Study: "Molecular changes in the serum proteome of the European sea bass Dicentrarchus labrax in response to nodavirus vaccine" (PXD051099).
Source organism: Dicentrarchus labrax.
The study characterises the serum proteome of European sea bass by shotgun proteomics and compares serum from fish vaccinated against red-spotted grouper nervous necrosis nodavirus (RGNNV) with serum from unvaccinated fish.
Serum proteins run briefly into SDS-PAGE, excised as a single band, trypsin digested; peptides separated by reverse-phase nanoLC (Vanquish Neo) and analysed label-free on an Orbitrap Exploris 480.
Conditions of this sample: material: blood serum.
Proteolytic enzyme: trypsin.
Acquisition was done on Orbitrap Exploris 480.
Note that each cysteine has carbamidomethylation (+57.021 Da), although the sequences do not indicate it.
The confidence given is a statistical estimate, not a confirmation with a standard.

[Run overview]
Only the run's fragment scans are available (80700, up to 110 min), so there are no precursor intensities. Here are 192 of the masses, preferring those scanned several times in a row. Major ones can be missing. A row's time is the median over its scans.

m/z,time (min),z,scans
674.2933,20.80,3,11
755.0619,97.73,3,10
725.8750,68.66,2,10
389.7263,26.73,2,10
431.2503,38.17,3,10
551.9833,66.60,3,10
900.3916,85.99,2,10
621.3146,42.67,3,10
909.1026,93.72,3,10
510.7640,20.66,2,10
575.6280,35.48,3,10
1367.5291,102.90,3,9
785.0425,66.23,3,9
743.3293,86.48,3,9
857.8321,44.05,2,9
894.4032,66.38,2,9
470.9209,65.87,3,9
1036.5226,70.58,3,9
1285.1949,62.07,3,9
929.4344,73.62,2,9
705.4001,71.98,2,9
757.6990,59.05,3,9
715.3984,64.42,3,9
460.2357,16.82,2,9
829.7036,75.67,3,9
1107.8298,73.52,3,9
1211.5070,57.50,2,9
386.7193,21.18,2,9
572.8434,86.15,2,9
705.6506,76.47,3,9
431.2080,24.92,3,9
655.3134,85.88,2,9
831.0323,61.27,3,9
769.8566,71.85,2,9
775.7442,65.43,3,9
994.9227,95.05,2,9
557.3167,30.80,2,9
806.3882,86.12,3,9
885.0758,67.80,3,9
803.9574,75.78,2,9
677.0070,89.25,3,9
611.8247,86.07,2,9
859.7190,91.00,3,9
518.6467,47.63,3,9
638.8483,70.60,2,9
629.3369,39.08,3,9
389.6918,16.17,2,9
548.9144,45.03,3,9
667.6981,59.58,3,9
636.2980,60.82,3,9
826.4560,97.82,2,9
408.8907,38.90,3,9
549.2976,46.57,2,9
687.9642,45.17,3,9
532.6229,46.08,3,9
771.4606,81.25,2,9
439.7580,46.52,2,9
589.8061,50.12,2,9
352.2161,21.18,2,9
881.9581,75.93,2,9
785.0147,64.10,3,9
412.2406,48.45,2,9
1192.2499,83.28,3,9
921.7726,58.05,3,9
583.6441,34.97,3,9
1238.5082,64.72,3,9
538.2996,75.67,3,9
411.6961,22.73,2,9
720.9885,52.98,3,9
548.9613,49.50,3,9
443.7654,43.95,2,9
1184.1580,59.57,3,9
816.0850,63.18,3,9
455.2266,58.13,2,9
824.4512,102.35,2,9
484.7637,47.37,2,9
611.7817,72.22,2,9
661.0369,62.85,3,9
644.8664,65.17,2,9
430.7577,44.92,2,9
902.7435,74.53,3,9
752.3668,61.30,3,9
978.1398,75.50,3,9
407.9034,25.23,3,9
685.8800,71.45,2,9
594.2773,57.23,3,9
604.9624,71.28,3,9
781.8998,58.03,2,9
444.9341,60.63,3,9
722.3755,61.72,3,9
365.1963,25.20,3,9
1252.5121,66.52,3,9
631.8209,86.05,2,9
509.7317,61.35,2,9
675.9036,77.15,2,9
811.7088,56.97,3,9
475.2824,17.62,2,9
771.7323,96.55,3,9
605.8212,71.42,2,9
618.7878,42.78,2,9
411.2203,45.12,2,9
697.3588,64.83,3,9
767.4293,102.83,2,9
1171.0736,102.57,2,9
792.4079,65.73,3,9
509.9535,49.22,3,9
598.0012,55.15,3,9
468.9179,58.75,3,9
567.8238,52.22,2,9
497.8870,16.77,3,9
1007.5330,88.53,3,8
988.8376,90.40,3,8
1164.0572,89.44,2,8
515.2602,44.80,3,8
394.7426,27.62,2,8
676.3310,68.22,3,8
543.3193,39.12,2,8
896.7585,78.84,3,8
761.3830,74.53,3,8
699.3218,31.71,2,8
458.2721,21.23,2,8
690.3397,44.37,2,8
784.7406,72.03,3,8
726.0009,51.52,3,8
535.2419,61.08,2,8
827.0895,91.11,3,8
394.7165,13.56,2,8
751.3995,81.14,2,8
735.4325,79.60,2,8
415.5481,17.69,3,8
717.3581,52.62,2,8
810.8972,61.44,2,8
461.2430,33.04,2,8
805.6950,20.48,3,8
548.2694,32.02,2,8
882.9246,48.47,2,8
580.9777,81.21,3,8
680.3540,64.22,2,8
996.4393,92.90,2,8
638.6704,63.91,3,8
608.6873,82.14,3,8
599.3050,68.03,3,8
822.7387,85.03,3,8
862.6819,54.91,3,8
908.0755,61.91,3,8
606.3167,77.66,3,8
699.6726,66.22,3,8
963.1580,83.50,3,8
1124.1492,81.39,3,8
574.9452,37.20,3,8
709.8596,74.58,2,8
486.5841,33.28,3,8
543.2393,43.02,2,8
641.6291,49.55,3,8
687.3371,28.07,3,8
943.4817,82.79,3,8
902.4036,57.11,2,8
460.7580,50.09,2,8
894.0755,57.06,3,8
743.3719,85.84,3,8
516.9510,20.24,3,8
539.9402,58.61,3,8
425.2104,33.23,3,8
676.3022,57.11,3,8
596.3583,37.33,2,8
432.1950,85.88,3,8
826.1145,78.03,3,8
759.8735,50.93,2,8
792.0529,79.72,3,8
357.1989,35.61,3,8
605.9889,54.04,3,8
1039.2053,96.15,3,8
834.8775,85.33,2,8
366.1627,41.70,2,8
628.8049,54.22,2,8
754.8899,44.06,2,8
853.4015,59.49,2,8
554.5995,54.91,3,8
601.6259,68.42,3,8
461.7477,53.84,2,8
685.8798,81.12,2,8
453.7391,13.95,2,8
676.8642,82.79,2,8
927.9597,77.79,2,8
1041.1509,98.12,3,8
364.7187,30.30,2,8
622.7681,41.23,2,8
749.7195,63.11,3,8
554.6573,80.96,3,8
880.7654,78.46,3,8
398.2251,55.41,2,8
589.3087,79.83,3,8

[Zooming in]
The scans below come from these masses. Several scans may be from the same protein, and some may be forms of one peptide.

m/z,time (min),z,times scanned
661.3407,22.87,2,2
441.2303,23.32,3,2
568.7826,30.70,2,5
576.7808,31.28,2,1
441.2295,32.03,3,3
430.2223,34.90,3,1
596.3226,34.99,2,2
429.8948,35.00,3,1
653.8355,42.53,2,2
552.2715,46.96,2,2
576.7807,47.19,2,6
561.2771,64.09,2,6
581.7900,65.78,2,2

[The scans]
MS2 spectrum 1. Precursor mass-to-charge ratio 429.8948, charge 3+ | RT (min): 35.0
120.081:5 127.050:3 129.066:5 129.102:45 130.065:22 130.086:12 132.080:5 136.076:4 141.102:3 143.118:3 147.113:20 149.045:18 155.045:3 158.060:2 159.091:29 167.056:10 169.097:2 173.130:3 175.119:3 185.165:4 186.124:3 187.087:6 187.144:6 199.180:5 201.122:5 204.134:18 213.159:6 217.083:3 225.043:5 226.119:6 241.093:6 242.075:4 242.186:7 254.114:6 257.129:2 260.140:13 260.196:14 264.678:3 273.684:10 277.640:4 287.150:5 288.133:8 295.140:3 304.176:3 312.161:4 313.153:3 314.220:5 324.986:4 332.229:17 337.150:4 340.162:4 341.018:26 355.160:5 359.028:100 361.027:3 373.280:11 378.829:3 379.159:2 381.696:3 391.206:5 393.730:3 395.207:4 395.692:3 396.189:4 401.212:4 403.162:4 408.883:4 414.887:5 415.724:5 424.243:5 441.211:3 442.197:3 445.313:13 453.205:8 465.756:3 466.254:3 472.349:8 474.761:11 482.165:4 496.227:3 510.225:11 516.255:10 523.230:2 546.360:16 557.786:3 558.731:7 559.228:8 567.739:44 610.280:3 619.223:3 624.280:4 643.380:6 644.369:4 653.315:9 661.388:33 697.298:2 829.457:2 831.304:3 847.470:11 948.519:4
Top candidate: NS(-18.01)GVTWDTLKGK
Probability correct: 75%
Other contenders: NSGVT(-18.01)WDTLKGK 5%
Assigned peaks (top candidate): [(129.102, "y1-H2O"), (661.388, "y6"), (159.091, "imm. W"), (147.113, "y1"), (204.134, "y2"), (332.229, "y3"), (546.360, "y5"), (445.313, "y4"), (130.086, "y1-NH3"), (474.761, "y8++"), (847.470, "y7"), (273.684, "y5++"), (643.380, "y6-H2O"), (226.119, "internal-S(-18.01)GV"), (241.093, "b3"), (314.220, "y3-H2O"), (415.724, "y7-NH3++"), (948.519, "y8"), (403.162, "internal-TWD"), (340.162, "b4"), (186.124, "y2-H2O"), (441.211, "b5"), (466.254, "y8-H2O++ isotope"), (264.678, "y5-H2O++"), (465.756, "y8-H2O++"), (829.457, "y7-H2O")]

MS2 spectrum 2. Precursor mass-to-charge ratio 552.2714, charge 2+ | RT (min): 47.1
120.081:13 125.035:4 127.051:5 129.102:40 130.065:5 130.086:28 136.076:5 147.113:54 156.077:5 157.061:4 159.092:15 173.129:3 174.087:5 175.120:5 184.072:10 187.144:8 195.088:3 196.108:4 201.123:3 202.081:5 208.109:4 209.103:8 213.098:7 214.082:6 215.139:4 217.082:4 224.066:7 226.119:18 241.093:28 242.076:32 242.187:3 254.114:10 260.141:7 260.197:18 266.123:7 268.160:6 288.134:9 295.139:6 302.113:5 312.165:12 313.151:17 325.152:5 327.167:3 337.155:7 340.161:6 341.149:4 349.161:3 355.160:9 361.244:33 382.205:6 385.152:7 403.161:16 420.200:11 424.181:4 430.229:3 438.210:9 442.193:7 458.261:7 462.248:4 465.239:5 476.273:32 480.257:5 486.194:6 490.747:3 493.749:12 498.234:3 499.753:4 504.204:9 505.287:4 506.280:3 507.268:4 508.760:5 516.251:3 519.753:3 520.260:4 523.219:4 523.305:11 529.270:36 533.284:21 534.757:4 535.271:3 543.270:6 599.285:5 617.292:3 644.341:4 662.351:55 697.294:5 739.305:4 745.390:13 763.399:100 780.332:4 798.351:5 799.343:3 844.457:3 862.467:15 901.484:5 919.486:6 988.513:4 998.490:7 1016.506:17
Top candidate: N(-17.03)SGVTWDTLK
Probability correct: 70%
Assigned peaks: [(763.399, "y6"), (662.351, "y5"), (147.113, "y1"), (129.102, "y1-H2O"), (361.244, "y3"), (242.076, "b3"), (476.273, "y4"), (130.086, "y1-NH3"), (260.197, "y2"), (313.151, "a4"), (403.161, "internal-TWD"), (862.467, "y7"), (159.092, "imm. W"), (745.390, "y6-H2O"), (288.134, "internal-TW"), (187.144, "internal-TL-CO"), (224.066, "b3-H2O"), (385.152, "internal-TWD-H2O"), (458.261, "y4-H2O"), (442.193, "b5"), (260.141, "internal-TW-CO"), (214.082, "a3"), (919.486, "y8"), (543.270, "prec-H2O++"), (382.205, "y6++"), (302.113, "internal-WD"), (901.484, "y8-H2O"), (341.149, "b4"), (644.341, "y5-H2O"), (215.139, "internal-TL"), (988.513, "y9-H2O"), (424.181, "b5-H2O"), (157.061, "a2"), (217.082, "internal-DT"), (201.123, "internal-VT"), (844.457, "y7-H2O"), (173.129, "internal-VT-CO"), (242.187, "y2-H2O")]

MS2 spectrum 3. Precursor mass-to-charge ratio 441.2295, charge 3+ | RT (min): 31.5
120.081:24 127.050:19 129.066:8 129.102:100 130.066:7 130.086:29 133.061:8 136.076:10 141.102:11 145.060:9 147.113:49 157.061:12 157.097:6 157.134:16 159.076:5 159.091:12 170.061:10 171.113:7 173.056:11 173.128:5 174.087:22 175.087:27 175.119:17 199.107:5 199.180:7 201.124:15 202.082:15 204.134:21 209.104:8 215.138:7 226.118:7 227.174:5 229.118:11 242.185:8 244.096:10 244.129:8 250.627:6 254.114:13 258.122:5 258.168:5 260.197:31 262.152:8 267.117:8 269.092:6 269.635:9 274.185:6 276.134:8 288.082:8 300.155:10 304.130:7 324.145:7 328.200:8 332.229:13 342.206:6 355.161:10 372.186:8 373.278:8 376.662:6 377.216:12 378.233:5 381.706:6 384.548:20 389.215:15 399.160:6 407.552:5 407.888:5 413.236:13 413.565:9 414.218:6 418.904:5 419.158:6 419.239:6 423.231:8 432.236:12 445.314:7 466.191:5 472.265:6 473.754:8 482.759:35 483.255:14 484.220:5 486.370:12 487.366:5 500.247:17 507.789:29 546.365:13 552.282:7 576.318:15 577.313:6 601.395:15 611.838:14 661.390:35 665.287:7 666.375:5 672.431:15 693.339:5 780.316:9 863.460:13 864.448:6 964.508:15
Top candidate: NSGVTW(+15.99)DTLKGK
Probability correct: 90%
Assigned peaks: [(129.102, "y1-H2O"), (147.113, "y1"), (482.759, "y8++"), (661.390, "y6"), (130.086, "y1-NH3"), (174.087, "a2"), (204.134, "y2"), (202.082, "b2"), (964.508, "y8"), (546.365, "y5"), (332.229, "y3"), (863.460, "y7"), (159.091, "imm. W"), (432.236, "y7++"), (423.231, "y7-H2O++"), (244.129, "internal-SGV"), (473.754, "y8-H2O++"), (445.314, "y4"), (226.118, "internal-SGV-H2O"), (419.158, "internal-TW(+15.99)D")]

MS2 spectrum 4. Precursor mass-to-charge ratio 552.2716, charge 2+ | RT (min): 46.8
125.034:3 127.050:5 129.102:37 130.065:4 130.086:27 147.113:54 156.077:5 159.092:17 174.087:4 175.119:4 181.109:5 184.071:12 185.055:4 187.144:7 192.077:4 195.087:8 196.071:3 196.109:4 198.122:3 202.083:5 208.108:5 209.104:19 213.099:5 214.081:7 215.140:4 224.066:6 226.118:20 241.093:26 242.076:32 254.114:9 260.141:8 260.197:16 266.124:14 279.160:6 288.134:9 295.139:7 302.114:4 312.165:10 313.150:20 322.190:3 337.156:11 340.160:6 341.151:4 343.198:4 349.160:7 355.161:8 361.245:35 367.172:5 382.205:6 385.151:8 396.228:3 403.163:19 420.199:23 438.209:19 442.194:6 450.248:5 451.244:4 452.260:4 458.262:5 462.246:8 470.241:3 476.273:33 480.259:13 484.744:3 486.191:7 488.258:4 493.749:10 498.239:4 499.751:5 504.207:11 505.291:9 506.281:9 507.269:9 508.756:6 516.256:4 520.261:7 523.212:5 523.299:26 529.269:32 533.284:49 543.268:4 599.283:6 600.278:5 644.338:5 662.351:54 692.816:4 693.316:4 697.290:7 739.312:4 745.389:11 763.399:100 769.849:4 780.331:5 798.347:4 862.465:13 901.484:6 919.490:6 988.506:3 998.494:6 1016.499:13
Top candidate: N(-17.03)SGVTWDTLK
Probability correct: 75%
Assigned peaks: [(763.399, "y6"), (147.113, "y1"), (662.351, "y5"), (129.102, "y1-H2O"), (361.245, "y3"), (476.273, "y4"), (242.076, "b3"), (130.086, "y1-NH3"), (403.163, "internal-TWD"), (159.092, "imm. W"), (260.197, "y2"), (862.465, "y7"), (745.389, "y6-H2O"), (504.207, "internal-TWDT"), (385.151, "internal-TWD-H2O"), (214.081, "a3"), (224.066, "b3-H2O"), (901.484, "y8-H2O"), (382.205, "y6++"), (442.194, "b5"), (919.490, "y8"), (644.338, "y5-H2O"), (458.262, "y4-H2O"), (451.244, "y8-H2O++"), (543.268, "prec-H2O++"), (185.055, "b2"), (988.506, "y9-H2O")]

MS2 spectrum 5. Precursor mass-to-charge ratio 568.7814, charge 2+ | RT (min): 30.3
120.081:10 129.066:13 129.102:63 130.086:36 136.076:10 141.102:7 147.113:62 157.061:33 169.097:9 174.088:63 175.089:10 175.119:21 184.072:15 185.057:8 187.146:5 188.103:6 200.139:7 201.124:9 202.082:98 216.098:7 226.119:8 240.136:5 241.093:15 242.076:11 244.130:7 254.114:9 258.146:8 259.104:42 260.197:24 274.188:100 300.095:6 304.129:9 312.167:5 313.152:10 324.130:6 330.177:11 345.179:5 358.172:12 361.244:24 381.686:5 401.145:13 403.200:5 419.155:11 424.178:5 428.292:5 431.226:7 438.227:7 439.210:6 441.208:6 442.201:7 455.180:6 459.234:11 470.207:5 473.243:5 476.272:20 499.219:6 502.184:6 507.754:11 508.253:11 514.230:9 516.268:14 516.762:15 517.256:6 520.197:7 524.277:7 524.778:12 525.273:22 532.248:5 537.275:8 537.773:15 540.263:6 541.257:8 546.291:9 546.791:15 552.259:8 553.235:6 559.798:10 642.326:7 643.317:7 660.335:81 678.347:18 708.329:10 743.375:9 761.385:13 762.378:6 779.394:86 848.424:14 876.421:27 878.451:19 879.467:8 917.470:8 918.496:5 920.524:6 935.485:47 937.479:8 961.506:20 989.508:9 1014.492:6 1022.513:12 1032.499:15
Against scan 3, this peptide measures about 185.12 Da lighter. The peaks in common include that scan's b2 and y1. Shifted by that mass: scan 3's y4 to 260.197 (y2 here), y5 to 361.244 (y3 here), y6 to 476.272 (y4 here), y7 to 678.347 (y5 here), y8 to 779.394 (y6 here).
Top candidate: NSGVTW(+15.99)DTLK
Probability correct: 90%
Assigned peaks: [(202.082, "b2"), (779.394, "y6"), (660.335, "y5-H2O"), (174.088, "a2"), (129.102, "y1-H2O"), (147.113, "y1"), (935.485, "y8"), (259.104, "b3"), (130.086, "y1-NH3"), (260.197, "y2"), (361.244, "y3"), (476.272, "y4"), (678.347, "y5"), (241.093, "b3-H2O"), (184.072, "b2-H2O"), (761.385, "y6-H2O"), (401.145, "internal-TW(+15.99)D-H2O"), (1022.513, "y9"), (358.172, "b4"), (330.177, "a4"), (242.076, "b3-NH3"), (419.155, "internal-TW(+15.99)D"), (175.089, "a2 isotope"), (304.129, "internal-TW(+15.99)"), (201.124, "internal-VT"), (258.146, "internal-GVT"), (226.119, "internal-SGV-H2O"), (917.470, "y8-H2O"), (185.057, "b2-NH3"), (431.226, "y7-NH3++"), (244.130, "internal-SGV"), (441.208, "b5-H2O"), (345.179, "internal-SGVT"), (240.136, "internal-GVT-H2O"), (403.200, "internal-VTW(+15.99)"), (381.686, "y6-NH3++")]

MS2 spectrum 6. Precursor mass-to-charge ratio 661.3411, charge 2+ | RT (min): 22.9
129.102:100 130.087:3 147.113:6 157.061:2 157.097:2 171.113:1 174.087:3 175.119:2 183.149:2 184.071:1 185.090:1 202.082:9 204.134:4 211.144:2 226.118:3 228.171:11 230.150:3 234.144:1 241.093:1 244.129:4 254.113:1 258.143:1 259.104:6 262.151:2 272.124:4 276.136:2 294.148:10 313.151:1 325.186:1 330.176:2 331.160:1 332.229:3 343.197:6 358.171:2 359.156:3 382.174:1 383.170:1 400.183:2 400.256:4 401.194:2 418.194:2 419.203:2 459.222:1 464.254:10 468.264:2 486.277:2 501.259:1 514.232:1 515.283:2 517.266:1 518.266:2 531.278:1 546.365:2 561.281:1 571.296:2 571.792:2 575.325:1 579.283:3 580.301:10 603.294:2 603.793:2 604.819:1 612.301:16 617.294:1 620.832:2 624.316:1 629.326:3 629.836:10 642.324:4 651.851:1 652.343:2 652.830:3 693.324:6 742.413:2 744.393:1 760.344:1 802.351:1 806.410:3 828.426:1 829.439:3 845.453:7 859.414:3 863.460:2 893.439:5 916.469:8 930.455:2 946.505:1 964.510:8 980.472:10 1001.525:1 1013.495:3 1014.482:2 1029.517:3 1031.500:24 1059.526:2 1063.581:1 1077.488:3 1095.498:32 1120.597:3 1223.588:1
Same neutral mass as scan 3, at another charge, but 9 min earlier. The peaks in common include scan 3's b2, y1, y2, y3, y5, y7 and y8.
Top candidate: NSGVTW(+15.99)DTLKGK
Probability correct: 75%
Assigned peaks: [(129.102, "y1-H2O"), (202.082, "b2"), (964.510, "y8"), (845.453, "y7-H2O"), (259.104, "b3"), (147.113, "y1"), (204.134, "y2"), (174.087, "a2"), (652.830, "prec-NH3++"), (579.283, "b11-H2O++"), (1120.597, "y10"), (332.229, "y3"), (130.087, "y1-NH3"), (330.176, "a4"), (358.171, "b4"), (863.460, "y7"), (546.365, "y5"), (184.071, "b2-H2O"), (946.505, "y8-H2O"), (241.093, "b3-H2O"), (459.222, "b5"), (1063.581, "y9")]

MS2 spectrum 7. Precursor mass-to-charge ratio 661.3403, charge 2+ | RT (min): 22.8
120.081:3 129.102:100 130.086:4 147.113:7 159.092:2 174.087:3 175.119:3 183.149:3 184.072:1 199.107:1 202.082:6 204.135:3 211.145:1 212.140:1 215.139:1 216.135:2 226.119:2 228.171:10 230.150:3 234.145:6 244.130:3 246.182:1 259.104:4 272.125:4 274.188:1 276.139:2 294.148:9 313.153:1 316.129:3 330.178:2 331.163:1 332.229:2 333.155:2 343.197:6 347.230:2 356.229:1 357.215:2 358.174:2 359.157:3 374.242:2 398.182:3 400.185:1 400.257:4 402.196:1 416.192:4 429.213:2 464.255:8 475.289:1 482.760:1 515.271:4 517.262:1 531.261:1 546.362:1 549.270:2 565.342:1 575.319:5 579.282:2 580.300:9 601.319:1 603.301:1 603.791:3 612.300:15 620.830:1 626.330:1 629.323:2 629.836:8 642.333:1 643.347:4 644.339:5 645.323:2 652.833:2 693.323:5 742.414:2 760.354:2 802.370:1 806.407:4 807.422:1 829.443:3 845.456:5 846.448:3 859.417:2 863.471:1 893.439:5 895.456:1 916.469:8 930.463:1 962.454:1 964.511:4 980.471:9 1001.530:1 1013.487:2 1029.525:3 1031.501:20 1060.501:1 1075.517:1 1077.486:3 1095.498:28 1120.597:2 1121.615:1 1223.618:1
Top candidate: NSGVTW(+15.99)DTLKGK
Probability correct: 40%
Assigned peaks: [(129.102, "y1-H2O"), (147.113, "y1"), (202.082, "b2"), (845.456, "y7-H2O"), (964.511, "y8"), (259.104, "b3"), (130.086, "y1-NH3"), (204.135, "y2"), (174.087, "a2"), (579.282, "b11-H2O++"), (652.833, "prec-NH3++"), (332.229, "y3"), (1120.597, "y10"), (330.178, "a4"), (159.092, "imm. W"), (358.174, "b4"), (863.471, "y7"), (184.072, "b2-H2O"), (546.362, "y5"), (482.760, "y8++")]

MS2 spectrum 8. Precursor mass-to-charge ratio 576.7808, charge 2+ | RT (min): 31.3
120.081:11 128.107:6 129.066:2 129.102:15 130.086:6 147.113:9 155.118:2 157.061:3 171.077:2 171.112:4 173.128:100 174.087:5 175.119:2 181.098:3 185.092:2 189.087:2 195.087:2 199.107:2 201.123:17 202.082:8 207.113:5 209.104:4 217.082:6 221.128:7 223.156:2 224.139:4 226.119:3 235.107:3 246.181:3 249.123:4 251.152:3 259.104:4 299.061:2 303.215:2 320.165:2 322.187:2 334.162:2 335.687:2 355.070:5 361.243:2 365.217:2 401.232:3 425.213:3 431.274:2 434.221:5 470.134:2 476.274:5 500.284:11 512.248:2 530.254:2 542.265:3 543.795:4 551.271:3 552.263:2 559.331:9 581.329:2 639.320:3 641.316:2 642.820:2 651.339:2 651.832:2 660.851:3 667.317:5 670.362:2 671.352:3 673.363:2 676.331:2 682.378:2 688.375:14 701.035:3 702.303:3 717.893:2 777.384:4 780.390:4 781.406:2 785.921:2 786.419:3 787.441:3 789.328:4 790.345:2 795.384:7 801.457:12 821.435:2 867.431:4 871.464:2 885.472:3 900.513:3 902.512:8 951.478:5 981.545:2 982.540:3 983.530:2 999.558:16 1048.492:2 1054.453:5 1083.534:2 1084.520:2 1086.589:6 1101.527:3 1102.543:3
Top candidate: NSGVTW(+31.99)DTLK
Probability correct: 40%
Assigned peaks: [(129.102, "y1-H2O"), (147.113, "y1"), (202.082, "b2"), (795.384, "y6"), (130.086, "y1-NH3"), (174.087, "a2"), (951.478, "y8"), (476.274, "y4"), (259.104, "b3"), (777.384, "y6-H2O"), (361.243, "y3"), (676.331, "y5-H2O")]

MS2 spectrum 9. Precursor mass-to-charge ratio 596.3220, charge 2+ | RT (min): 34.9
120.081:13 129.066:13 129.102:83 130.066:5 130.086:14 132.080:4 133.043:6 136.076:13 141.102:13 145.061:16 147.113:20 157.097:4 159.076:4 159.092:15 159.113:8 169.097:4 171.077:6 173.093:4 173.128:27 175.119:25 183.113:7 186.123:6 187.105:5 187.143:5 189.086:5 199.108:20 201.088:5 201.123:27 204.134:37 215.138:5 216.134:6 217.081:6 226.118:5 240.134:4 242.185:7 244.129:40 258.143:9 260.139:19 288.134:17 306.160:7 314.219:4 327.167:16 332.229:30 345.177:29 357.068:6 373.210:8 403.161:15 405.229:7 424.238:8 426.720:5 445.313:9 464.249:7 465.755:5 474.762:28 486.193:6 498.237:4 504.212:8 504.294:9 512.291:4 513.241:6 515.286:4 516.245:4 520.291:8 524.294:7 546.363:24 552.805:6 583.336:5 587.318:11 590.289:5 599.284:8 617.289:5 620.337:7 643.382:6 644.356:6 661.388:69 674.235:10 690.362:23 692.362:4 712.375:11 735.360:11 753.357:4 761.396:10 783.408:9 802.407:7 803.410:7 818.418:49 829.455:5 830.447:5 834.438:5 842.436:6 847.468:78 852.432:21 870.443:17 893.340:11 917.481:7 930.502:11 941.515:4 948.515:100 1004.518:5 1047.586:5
Against scan 3, the neutral mass is about 130.04 Da lighter. The peaks in common include scan 3's y1, y2, y3, y4, y5 and y6.
Top candidate: SGVTWDTLKGK
Probability correct: 99%
Assigned peaks: [(948.515, "y8"), (129.102, "y1-H2O"), (847.468, "y7"), (661.388, "y6"), (244.129, "b3"), (204.134, "y2"), (332.229, "y3"), (345.177, "b4"), (474.762, "y8++"), (201.123, "internal-VT"), (173.128, "internal-VT-CO"), (546.363, "y5"), (147.113, "y1"), (260.139, "internal-TW-CO"), (288.134, "internal-TW"), (327.167, "b4-H2O"), (145.061, "b2"), (403.161, "internal-TWD"), (159.092, "imm. W"), (130.086, "y1-NH3"), (930.502, "y8-H2O"), (587.318, "prec-H2O++"), (445.313, "y4"), (258.143, "internal-GVT"), (424.238, "y7++"), (504.212, "internal-TWDT"), (242.185, "internal-LK"), (183.113, "internal-VT-H2O"), (524.294, "y9++"), (217.081, "internal-DT"), (216.134, "a3"), (513.241, "b5-H2O"), (552.805, "y10++"), (644.356, "y6-NH3"), (186.123, "y2-H2O"), (643.382, "y6-H2O"), (1047.586, "y9"), (226.118, "b3-H2O"), (829.455, "y7-H2O"), (187.105, "y2-NH3"), (830.447, "y7-NH3"), (215.138, "internal-TL"), (465.755, "y8-H2O++"), (187.143, "internal-TL-CO"), (189.086, "internal-DT-CO"), (515.286, "y9-H2O++"), (314.219, "y3-H2O"), (157.097, "internal-GV"), (240.134, "internal-GVT-H2O"), (516.245, "internal-WDTL")]

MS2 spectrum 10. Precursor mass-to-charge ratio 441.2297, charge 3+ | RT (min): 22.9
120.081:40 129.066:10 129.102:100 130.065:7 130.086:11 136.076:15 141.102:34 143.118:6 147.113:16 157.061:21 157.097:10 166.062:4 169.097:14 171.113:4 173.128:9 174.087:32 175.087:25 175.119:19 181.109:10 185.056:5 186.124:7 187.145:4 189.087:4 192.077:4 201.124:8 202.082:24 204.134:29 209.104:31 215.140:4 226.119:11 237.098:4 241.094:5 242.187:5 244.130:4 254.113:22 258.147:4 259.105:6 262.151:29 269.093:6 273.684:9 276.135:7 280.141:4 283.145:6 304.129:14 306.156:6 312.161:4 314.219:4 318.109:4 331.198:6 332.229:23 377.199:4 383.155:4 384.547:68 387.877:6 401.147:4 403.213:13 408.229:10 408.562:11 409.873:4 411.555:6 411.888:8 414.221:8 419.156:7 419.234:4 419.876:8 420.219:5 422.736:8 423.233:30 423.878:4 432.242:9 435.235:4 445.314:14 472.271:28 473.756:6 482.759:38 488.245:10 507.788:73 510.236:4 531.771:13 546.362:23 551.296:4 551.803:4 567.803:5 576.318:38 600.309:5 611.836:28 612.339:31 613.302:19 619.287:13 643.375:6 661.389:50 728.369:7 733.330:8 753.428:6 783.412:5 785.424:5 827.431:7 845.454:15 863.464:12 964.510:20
The same precursor as scan 3, but 9 min earlier. Shared peaks include scan 3's y2, y3, y4, y5, y6, y7, y8 and y8++.
Top candidate: NSGVTW(+15.99)DTLKGK
Probability correct: 90%
Assigned peaks: [(129.102, "y1-H2O"), (661.389, "y6"), (482.759, "y8++"), (174.087, "a2"), (423.233, "y7-H2O++"), (204.134, "y2"), (202.082, "b2"), (332.229, "y3"), (546.362, "y5"), (964.510, "y8"), (147.113, "y1"), (845.454, "y7-H2O"), (445.314, "y4"), (403.213, "y11+++"), (863.464, "y7"), (226.119, "internal-SGV-H2O"), (130.086, "y1-NH3"), (273.684, "y5++"), (419.156, "internal-TW(+15.99)D"), (186.124, "y2-H2O"), (473.756, "y8-H2O++"), (643.375, "y6-H2O"), (259.105, "b3"), (331.198, "y6++"), (241.094, "b3-H2O"), (185.056, "b2-NH3"), (401.147, "internal-TW(+15.99)D-H2O"), (258.147, "internal-GVT"), (244.130, "internal-SGV"), (314.219, "y3-H2O"), (551.803, "y10-H2O++")]

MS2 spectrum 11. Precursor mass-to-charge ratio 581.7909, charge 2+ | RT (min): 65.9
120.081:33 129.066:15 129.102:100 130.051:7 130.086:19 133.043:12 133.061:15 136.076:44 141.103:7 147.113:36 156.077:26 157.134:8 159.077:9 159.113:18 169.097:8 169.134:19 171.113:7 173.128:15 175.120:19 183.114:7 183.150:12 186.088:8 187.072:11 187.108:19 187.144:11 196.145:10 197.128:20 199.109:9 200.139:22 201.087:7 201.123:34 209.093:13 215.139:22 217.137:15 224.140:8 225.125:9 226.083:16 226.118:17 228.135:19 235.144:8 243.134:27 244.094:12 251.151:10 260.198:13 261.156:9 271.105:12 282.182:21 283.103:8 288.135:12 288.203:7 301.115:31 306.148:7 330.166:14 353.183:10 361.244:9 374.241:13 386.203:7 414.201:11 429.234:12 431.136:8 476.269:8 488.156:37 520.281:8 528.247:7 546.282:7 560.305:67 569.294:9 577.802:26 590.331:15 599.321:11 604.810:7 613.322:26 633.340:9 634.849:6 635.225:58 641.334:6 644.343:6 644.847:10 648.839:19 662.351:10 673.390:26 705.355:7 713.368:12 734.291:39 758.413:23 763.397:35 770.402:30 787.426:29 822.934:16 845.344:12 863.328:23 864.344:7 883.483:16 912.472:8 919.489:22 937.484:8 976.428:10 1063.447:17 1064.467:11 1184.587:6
Top candidate: (+42.01)-NSGVTWDTLK
Probability correct: 40%
Assigned peaks: [(129.102, "y1-H2O"), (147.113, "y1"), (763.397, "y6"), (301.115, "b3"), (919.489, "y8"), (130.086, "y1-NH3"), (226.083, "b2-H2O"), (129.066, "a1"), (260.198, "y2"), (244.094, "b2"), (662.351, "y5"), (361.244, "y3"), (283.103, "b3-H2O"), (476.269, "y4"), (644.343, "y5-H2O")]

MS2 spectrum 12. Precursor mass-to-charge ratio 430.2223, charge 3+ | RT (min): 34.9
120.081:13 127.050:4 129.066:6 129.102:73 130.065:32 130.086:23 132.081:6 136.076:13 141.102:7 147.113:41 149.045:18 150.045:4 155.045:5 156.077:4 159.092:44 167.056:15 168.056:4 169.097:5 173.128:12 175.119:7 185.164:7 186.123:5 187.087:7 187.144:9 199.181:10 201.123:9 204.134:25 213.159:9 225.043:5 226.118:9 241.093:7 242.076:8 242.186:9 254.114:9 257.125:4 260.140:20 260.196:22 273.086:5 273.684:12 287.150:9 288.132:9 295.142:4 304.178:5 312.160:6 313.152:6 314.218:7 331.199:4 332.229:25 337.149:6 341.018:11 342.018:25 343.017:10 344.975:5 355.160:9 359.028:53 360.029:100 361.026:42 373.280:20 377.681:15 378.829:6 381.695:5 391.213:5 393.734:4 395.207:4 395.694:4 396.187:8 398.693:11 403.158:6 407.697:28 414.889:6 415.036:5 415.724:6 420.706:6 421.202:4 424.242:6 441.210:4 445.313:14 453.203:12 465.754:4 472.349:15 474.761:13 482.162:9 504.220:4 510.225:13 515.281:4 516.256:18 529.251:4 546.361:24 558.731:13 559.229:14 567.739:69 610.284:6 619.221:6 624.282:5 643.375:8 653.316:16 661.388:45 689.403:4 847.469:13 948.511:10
Relative to scan 3, this peptide measures about 33.02 Da lighter. Recurring here: scan 3's y1, y2, y3, y4, y5 and y6.
Top candidate: N(-17.03)SGVTWDTLKGK
Probability correct: 65%
Assigned peaks: [(129.102, "y1-H2O"), (661.388, "y6"), (159.092, "imm. W"), (147.113, "y1"), (332.229, "y3"), (204.134, "y2"), (546.361, "y5"), (130.086, "y1-NH3"), (445.313, "y4"), (474.761, "y8++"), (847.469, "y7"), (273.684, "y5++"), (948.511, "y8"), (643.375, "y6-H2O"), (242.076, "b3"), (314.218, "y3-H2O"), (403.158, "internal-TWD"), (415.724, "y7-NH3++"), (186.123, "y2-H2O"), (331.199, "y6++"), (465.754, "y8-H2O++")]

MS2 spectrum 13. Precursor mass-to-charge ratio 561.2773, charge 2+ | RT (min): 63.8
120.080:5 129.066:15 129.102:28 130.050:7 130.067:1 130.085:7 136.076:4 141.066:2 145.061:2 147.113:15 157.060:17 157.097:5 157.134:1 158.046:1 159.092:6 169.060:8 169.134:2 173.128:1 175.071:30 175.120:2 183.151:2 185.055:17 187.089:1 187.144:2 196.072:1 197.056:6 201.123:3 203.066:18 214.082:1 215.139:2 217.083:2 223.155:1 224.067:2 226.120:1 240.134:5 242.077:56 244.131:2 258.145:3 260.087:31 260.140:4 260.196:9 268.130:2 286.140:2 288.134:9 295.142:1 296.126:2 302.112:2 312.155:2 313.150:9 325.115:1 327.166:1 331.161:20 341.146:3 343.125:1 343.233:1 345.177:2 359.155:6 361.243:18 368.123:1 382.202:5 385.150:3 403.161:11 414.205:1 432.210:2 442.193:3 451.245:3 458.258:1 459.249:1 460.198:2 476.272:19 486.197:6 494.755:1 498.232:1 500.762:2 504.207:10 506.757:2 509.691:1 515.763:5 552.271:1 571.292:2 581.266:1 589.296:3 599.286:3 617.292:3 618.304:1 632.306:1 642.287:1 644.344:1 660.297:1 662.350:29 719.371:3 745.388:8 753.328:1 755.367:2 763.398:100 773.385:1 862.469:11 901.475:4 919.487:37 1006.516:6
Against scan 5, the neutral mass is about 15.01 Da lighter. The peaks in common include that scan's y1, y2, y3 and y4.
Top candidate: N(+0.98)SGVTWDTLK
Probability correct: 99%
Assigned peaks: [(763.398, "y6"), (242.077, "b3-H2O"), (919.487, "y8"), (260.087, "b3"), (175.071, "a2"), (662.350, "y5"), (129.102, "y1-H2O"), (331.161, "a4"), (476.272, "y4"), (203.066, "b2"), (361.243, "y3"), (185.055, "b2-H2O"), (147.113, "y1"), (862.469, "y7"), (403.161, "internal-TWD"), (504.207, "internal-TWDT"), (288.134, "internal-TW"), (260.196, "y2"), (745.388, "y6-H2O"), (130.085, "y1-NH3"), (159.092, "imm. W"), (1006.516, "y9"), (359.155, "b4"), (240.134, "internal-GVT-H2O"), (157.097, "internal-GV"), (382.202, "y6++"), (260.140, "internal-TW-CO"), (901.475, "y8-H2O"), (201.123, "internal-VT"), (341.146, "b4-H2O"), (258.145, "internal-GVT"), (385.150, "internal-TWD-H2O"), (442.193, "b5-H2O"), (451.245, "y8-H2O++"), (187.144, "internal-TL-CO"), (145.061, "internal-SG"), (345.177, "internal-SGVT"), (244.131, "internal-SGV"), (217.083, "internal-DT"), (302.112, "internal-WD"), (215.139, "internal-TL"), (458.258, "y4-H2O"), (552.271, "prec-H2O++"), (644.344, "y5-H2O"), (343.233, "y3-H2O"), (173.128, "internal-VT-CO"), (494.755, "y9-H2O++"), (459.249, "y4-NH3"), (226.120, "internal-SGV-H2O")]

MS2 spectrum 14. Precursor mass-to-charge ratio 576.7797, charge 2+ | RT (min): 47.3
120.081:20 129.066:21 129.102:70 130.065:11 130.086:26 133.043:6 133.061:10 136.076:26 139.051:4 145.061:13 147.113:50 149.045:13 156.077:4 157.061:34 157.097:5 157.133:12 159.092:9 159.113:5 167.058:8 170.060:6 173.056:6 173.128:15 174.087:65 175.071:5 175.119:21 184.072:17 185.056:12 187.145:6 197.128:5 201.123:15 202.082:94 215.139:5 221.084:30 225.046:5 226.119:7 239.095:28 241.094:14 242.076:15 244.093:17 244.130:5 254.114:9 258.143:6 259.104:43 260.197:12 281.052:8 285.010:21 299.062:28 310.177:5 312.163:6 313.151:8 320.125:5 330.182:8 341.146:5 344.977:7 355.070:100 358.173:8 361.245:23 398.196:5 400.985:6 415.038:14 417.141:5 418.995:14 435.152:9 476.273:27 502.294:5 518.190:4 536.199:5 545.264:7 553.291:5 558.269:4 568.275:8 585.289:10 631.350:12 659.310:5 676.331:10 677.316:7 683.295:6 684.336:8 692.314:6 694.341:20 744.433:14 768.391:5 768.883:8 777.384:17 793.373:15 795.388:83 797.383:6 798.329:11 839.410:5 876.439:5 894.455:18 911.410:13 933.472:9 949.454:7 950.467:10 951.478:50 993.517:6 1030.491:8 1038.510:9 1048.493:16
Relative to scan 5, this peptide measures about 16.00 Da heavier. Recurring here: that scan's b2, b3, b4, y1, y2, y3 and y4. Moved by the same mass: scan 5's y5 to 694.341, y6 to 795.388, y8 to 951.478, y9 to 1038.510.
Top candidate: NSGVTW(+31.99)DTLK
Probability correct: 90%
Assigned peaks: [(202.082, "b2"), (795.388, "y6"), (129.102, "y1-H2O"), (174.087, "a2"), (147.113, "y1"), (951.478, "y8"), (259.104, "b3"), (476.273, "y4"), (130.086, "y1-NH3"), (361.245, "y3"), (694.341, "y5"), (894.455, "y7"), (184.072, "b2-H2O"), (777.384, "y6-H2O"), (201.123, "internal-VT"), (173.128, "internal-VT-CO"), (242.076, "b3-NH3"), (241.094, "b3-H2O"), (145.061, "internal-SG"), (185.056, "b2-NH3"), (260.197, "y2"), (676.331, "y5-H2O"), (435.152, "internal-TW(+31.99)D"), (159.092, "imm. W"), (1038.510, "y9"), (933.472, "y8-H2O"), (358.173, "b4"), (226.119, "internal-SGV-H2O"), (677.316, "y5-NH3"), (187.145, "internal-TL-CO"), (258.143, "internal-GVT"), (398.196, "y6++"), (536.199, "internal-TW(+31.99)DT"), (417.141, "internal-TW(+31.99)D-H2O"), (320.125, "internal-TW(+31.99)"), (876.439, "y7-H2O"), (244.130, "internal-SGV"), (197.128, "internal-TL-H2O"), (341.146, "b4-NH3"), (215.139, "internal-TL"), (157.097, "internal-GV")]

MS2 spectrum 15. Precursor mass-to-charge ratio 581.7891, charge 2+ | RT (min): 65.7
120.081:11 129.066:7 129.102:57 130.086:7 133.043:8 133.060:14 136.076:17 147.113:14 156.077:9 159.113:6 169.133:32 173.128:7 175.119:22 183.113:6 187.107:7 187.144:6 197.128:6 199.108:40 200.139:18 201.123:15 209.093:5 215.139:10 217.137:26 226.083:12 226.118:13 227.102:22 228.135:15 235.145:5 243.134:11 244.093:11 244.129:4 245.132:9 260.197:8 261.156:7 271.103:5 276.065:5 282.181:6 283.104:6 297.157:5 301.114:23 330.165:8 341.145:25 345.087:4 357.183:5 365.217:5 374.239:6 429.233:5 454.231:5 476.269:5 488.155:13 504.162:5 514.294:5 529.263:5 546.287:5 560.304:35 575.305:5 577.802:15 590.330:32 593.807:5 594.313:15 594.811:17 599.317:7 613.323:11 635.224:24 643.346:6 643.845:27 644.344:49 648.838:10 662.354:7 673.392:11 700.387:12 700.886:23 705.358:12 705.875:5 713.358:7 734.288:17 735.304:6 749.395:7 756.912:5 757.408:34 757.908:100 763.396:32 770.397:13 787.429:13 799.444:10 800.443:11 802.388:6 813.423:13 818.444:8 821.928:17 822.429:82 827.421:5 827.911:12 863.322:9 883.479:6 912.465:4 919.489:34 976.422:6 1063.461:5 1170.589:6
Compared with scan 14, the neutral mass is about 10.02 Da heavier. Shared peaks include scan 14's y1, y2 and y4.
Top candidate: (+42.01)-NSGVTWDTLK
Probability correct: 85%
Assigned peaks: [(129.102, "y1-H2O"), (644.344, "y5-H2O"), (919.489, "y8"), (763.396, "y6"), (301.114, "b3"), (147.113, "y1"), (226.083, "b2-H2O"), (244.093, "b2"), (260.197, "y2"), (662.354, "y5"), (129.066, "a1"), (130.086, "y1-NH3"), (283.104, "b3-H2O"), (476.269, "y4")]

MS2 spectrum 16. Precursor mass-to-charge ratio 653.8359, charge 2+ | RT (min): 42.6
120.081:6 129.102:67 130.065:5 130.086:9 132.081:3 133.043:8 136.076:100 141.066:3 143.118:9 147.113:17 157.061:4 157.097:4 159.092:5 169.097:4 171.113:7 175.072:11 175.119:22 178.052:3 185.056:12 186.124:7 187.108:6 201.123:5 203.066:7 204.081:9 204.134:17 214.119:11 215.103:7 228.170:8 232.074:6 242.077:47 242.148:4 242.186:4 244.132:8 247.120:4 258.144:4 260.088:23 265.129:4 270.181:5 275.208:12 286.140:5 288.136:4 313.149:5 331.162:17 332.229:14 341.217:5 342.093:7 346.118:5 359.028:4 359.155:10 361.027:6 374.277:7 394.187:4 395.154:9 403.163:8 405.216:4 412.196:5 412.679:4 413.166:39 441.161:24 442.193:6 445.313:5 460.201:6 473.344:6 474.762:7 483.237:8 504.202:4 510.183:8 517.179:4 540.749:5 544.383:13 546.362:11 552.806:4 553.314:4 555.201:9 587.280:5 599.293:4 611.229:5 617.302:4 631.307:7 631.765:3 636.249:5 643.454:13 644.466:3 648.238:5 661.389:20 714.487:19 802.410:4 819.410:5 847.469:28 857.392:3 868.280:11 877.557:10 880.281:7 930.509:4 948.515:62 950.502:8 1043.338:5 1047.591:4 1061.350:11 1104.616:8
Against scan 13, the neutral mass is about 185.12 Da heavier. Shared peaks include that scan's b2, b3, b4 and y1. Moved by the same mass: scan 13's y2 to 445.313 (y4 here), y3 to 546.362 (y5 here), y4 to 661.389 (y6 here), y5 to 847.469 (y7 here), y6 to 948.515 (y8 here).
Top candidate: N(+0.98)SGVTWDTLKGK
Probability correct: 98%
Assigned peaks: [(129.102, "y1-H2O"), (948.515, "y8"), (242.077, "b3-H2O"), (847.469, "y7"), (260.088, "b3"), (661.389, "y6"), (204.134, "y2"), (147.113, "y1"), (331.162, "a4"), (332.229, "y3"), (185.056, "b2-H2O"), (175.072, "a2"), (546.362, "y5"), (359.155, "b4"), (130.086, "y1-NH3"), (403.163, "internal-TWD"), (186.124, "y2-H2O"), (203.066, "b2"), (474.762, "y8++"), (442.193, "b5-H2O"), (187.108, "y2-NH3"), (460.201, "b5"), (159.092, "imm. W"), (445.313, "y4"), (930.509, "y8-H2O"), (1047.591, "y9"), (258.144, "internal-GVT"), (552.806, "y10++")]

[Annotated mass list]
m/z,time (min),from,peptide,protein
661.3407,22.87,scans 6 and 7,NSGVTW(+15.99)DTLKGK (uncertain),"Serotransferrin (A0A8C4EEN9), if the peptide is right"
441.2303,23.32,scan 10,NSGVTW(+15.99)DTLKGK,Serotransferrin (A0A8C4EEN9)
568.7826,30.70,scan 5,NSGVTW(+15.99)DTLK,Serotransferrin (A0A8C4EEN9)
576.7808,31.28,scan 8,NSGVTW(+31.99)DTLK (only a guess),"Serotransferrin (A0A8C4EEN9), if the peptide is right"
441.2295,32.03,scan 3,NSGVTW(+15.99)DTLKGK,Serotransferrin (A0A8C4EEN9)
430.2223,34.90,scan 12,N(-17.03)SGVTWDTLKGK (uncertain),"Serotransferrin (A0A8C4EEN9), if the peptide is right"
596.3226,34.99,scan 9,SGVTWDTLKGK,Serotransferrin (A0A8C4EEN9)
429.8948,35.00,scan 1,NS(-18.01)GVTWDTLKGK (site uncertain),Serotransferrin (A0A8C4EEN9)
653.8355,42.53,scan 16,N(+0.98)SGVTWDTLKGK,Serotransferrin (A0A8C4EEN9)
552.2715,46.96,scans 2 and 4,N(-17.03)SGVTWDTLK (uncertain),"Serotransferrin (A0A8C4EEN9), if the peptide is right"
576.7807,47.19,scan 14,NSGVTW(+31.99)DTLK,Serotransferrin (A0A8C4EEN9)
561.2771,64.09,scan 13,N(+0.98)SGVTWDTLK,Serotransferrin (A0A8C4EEN9)
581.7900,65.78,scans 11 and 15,(+42.01)-NSGVTWDTLK,Serotransferrin (A0A8C4EEN9)

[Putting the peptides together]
- Scans 1, 3, 5, 9, 10, 13, 14, 15 and 16: 3 peptides of Serotransferrin (A0A8C4EEN9). These scans cover residues 432-443 of its 685 residues. Scans 2, 4, 6, 7, 8, 11 and 12 may belong here too.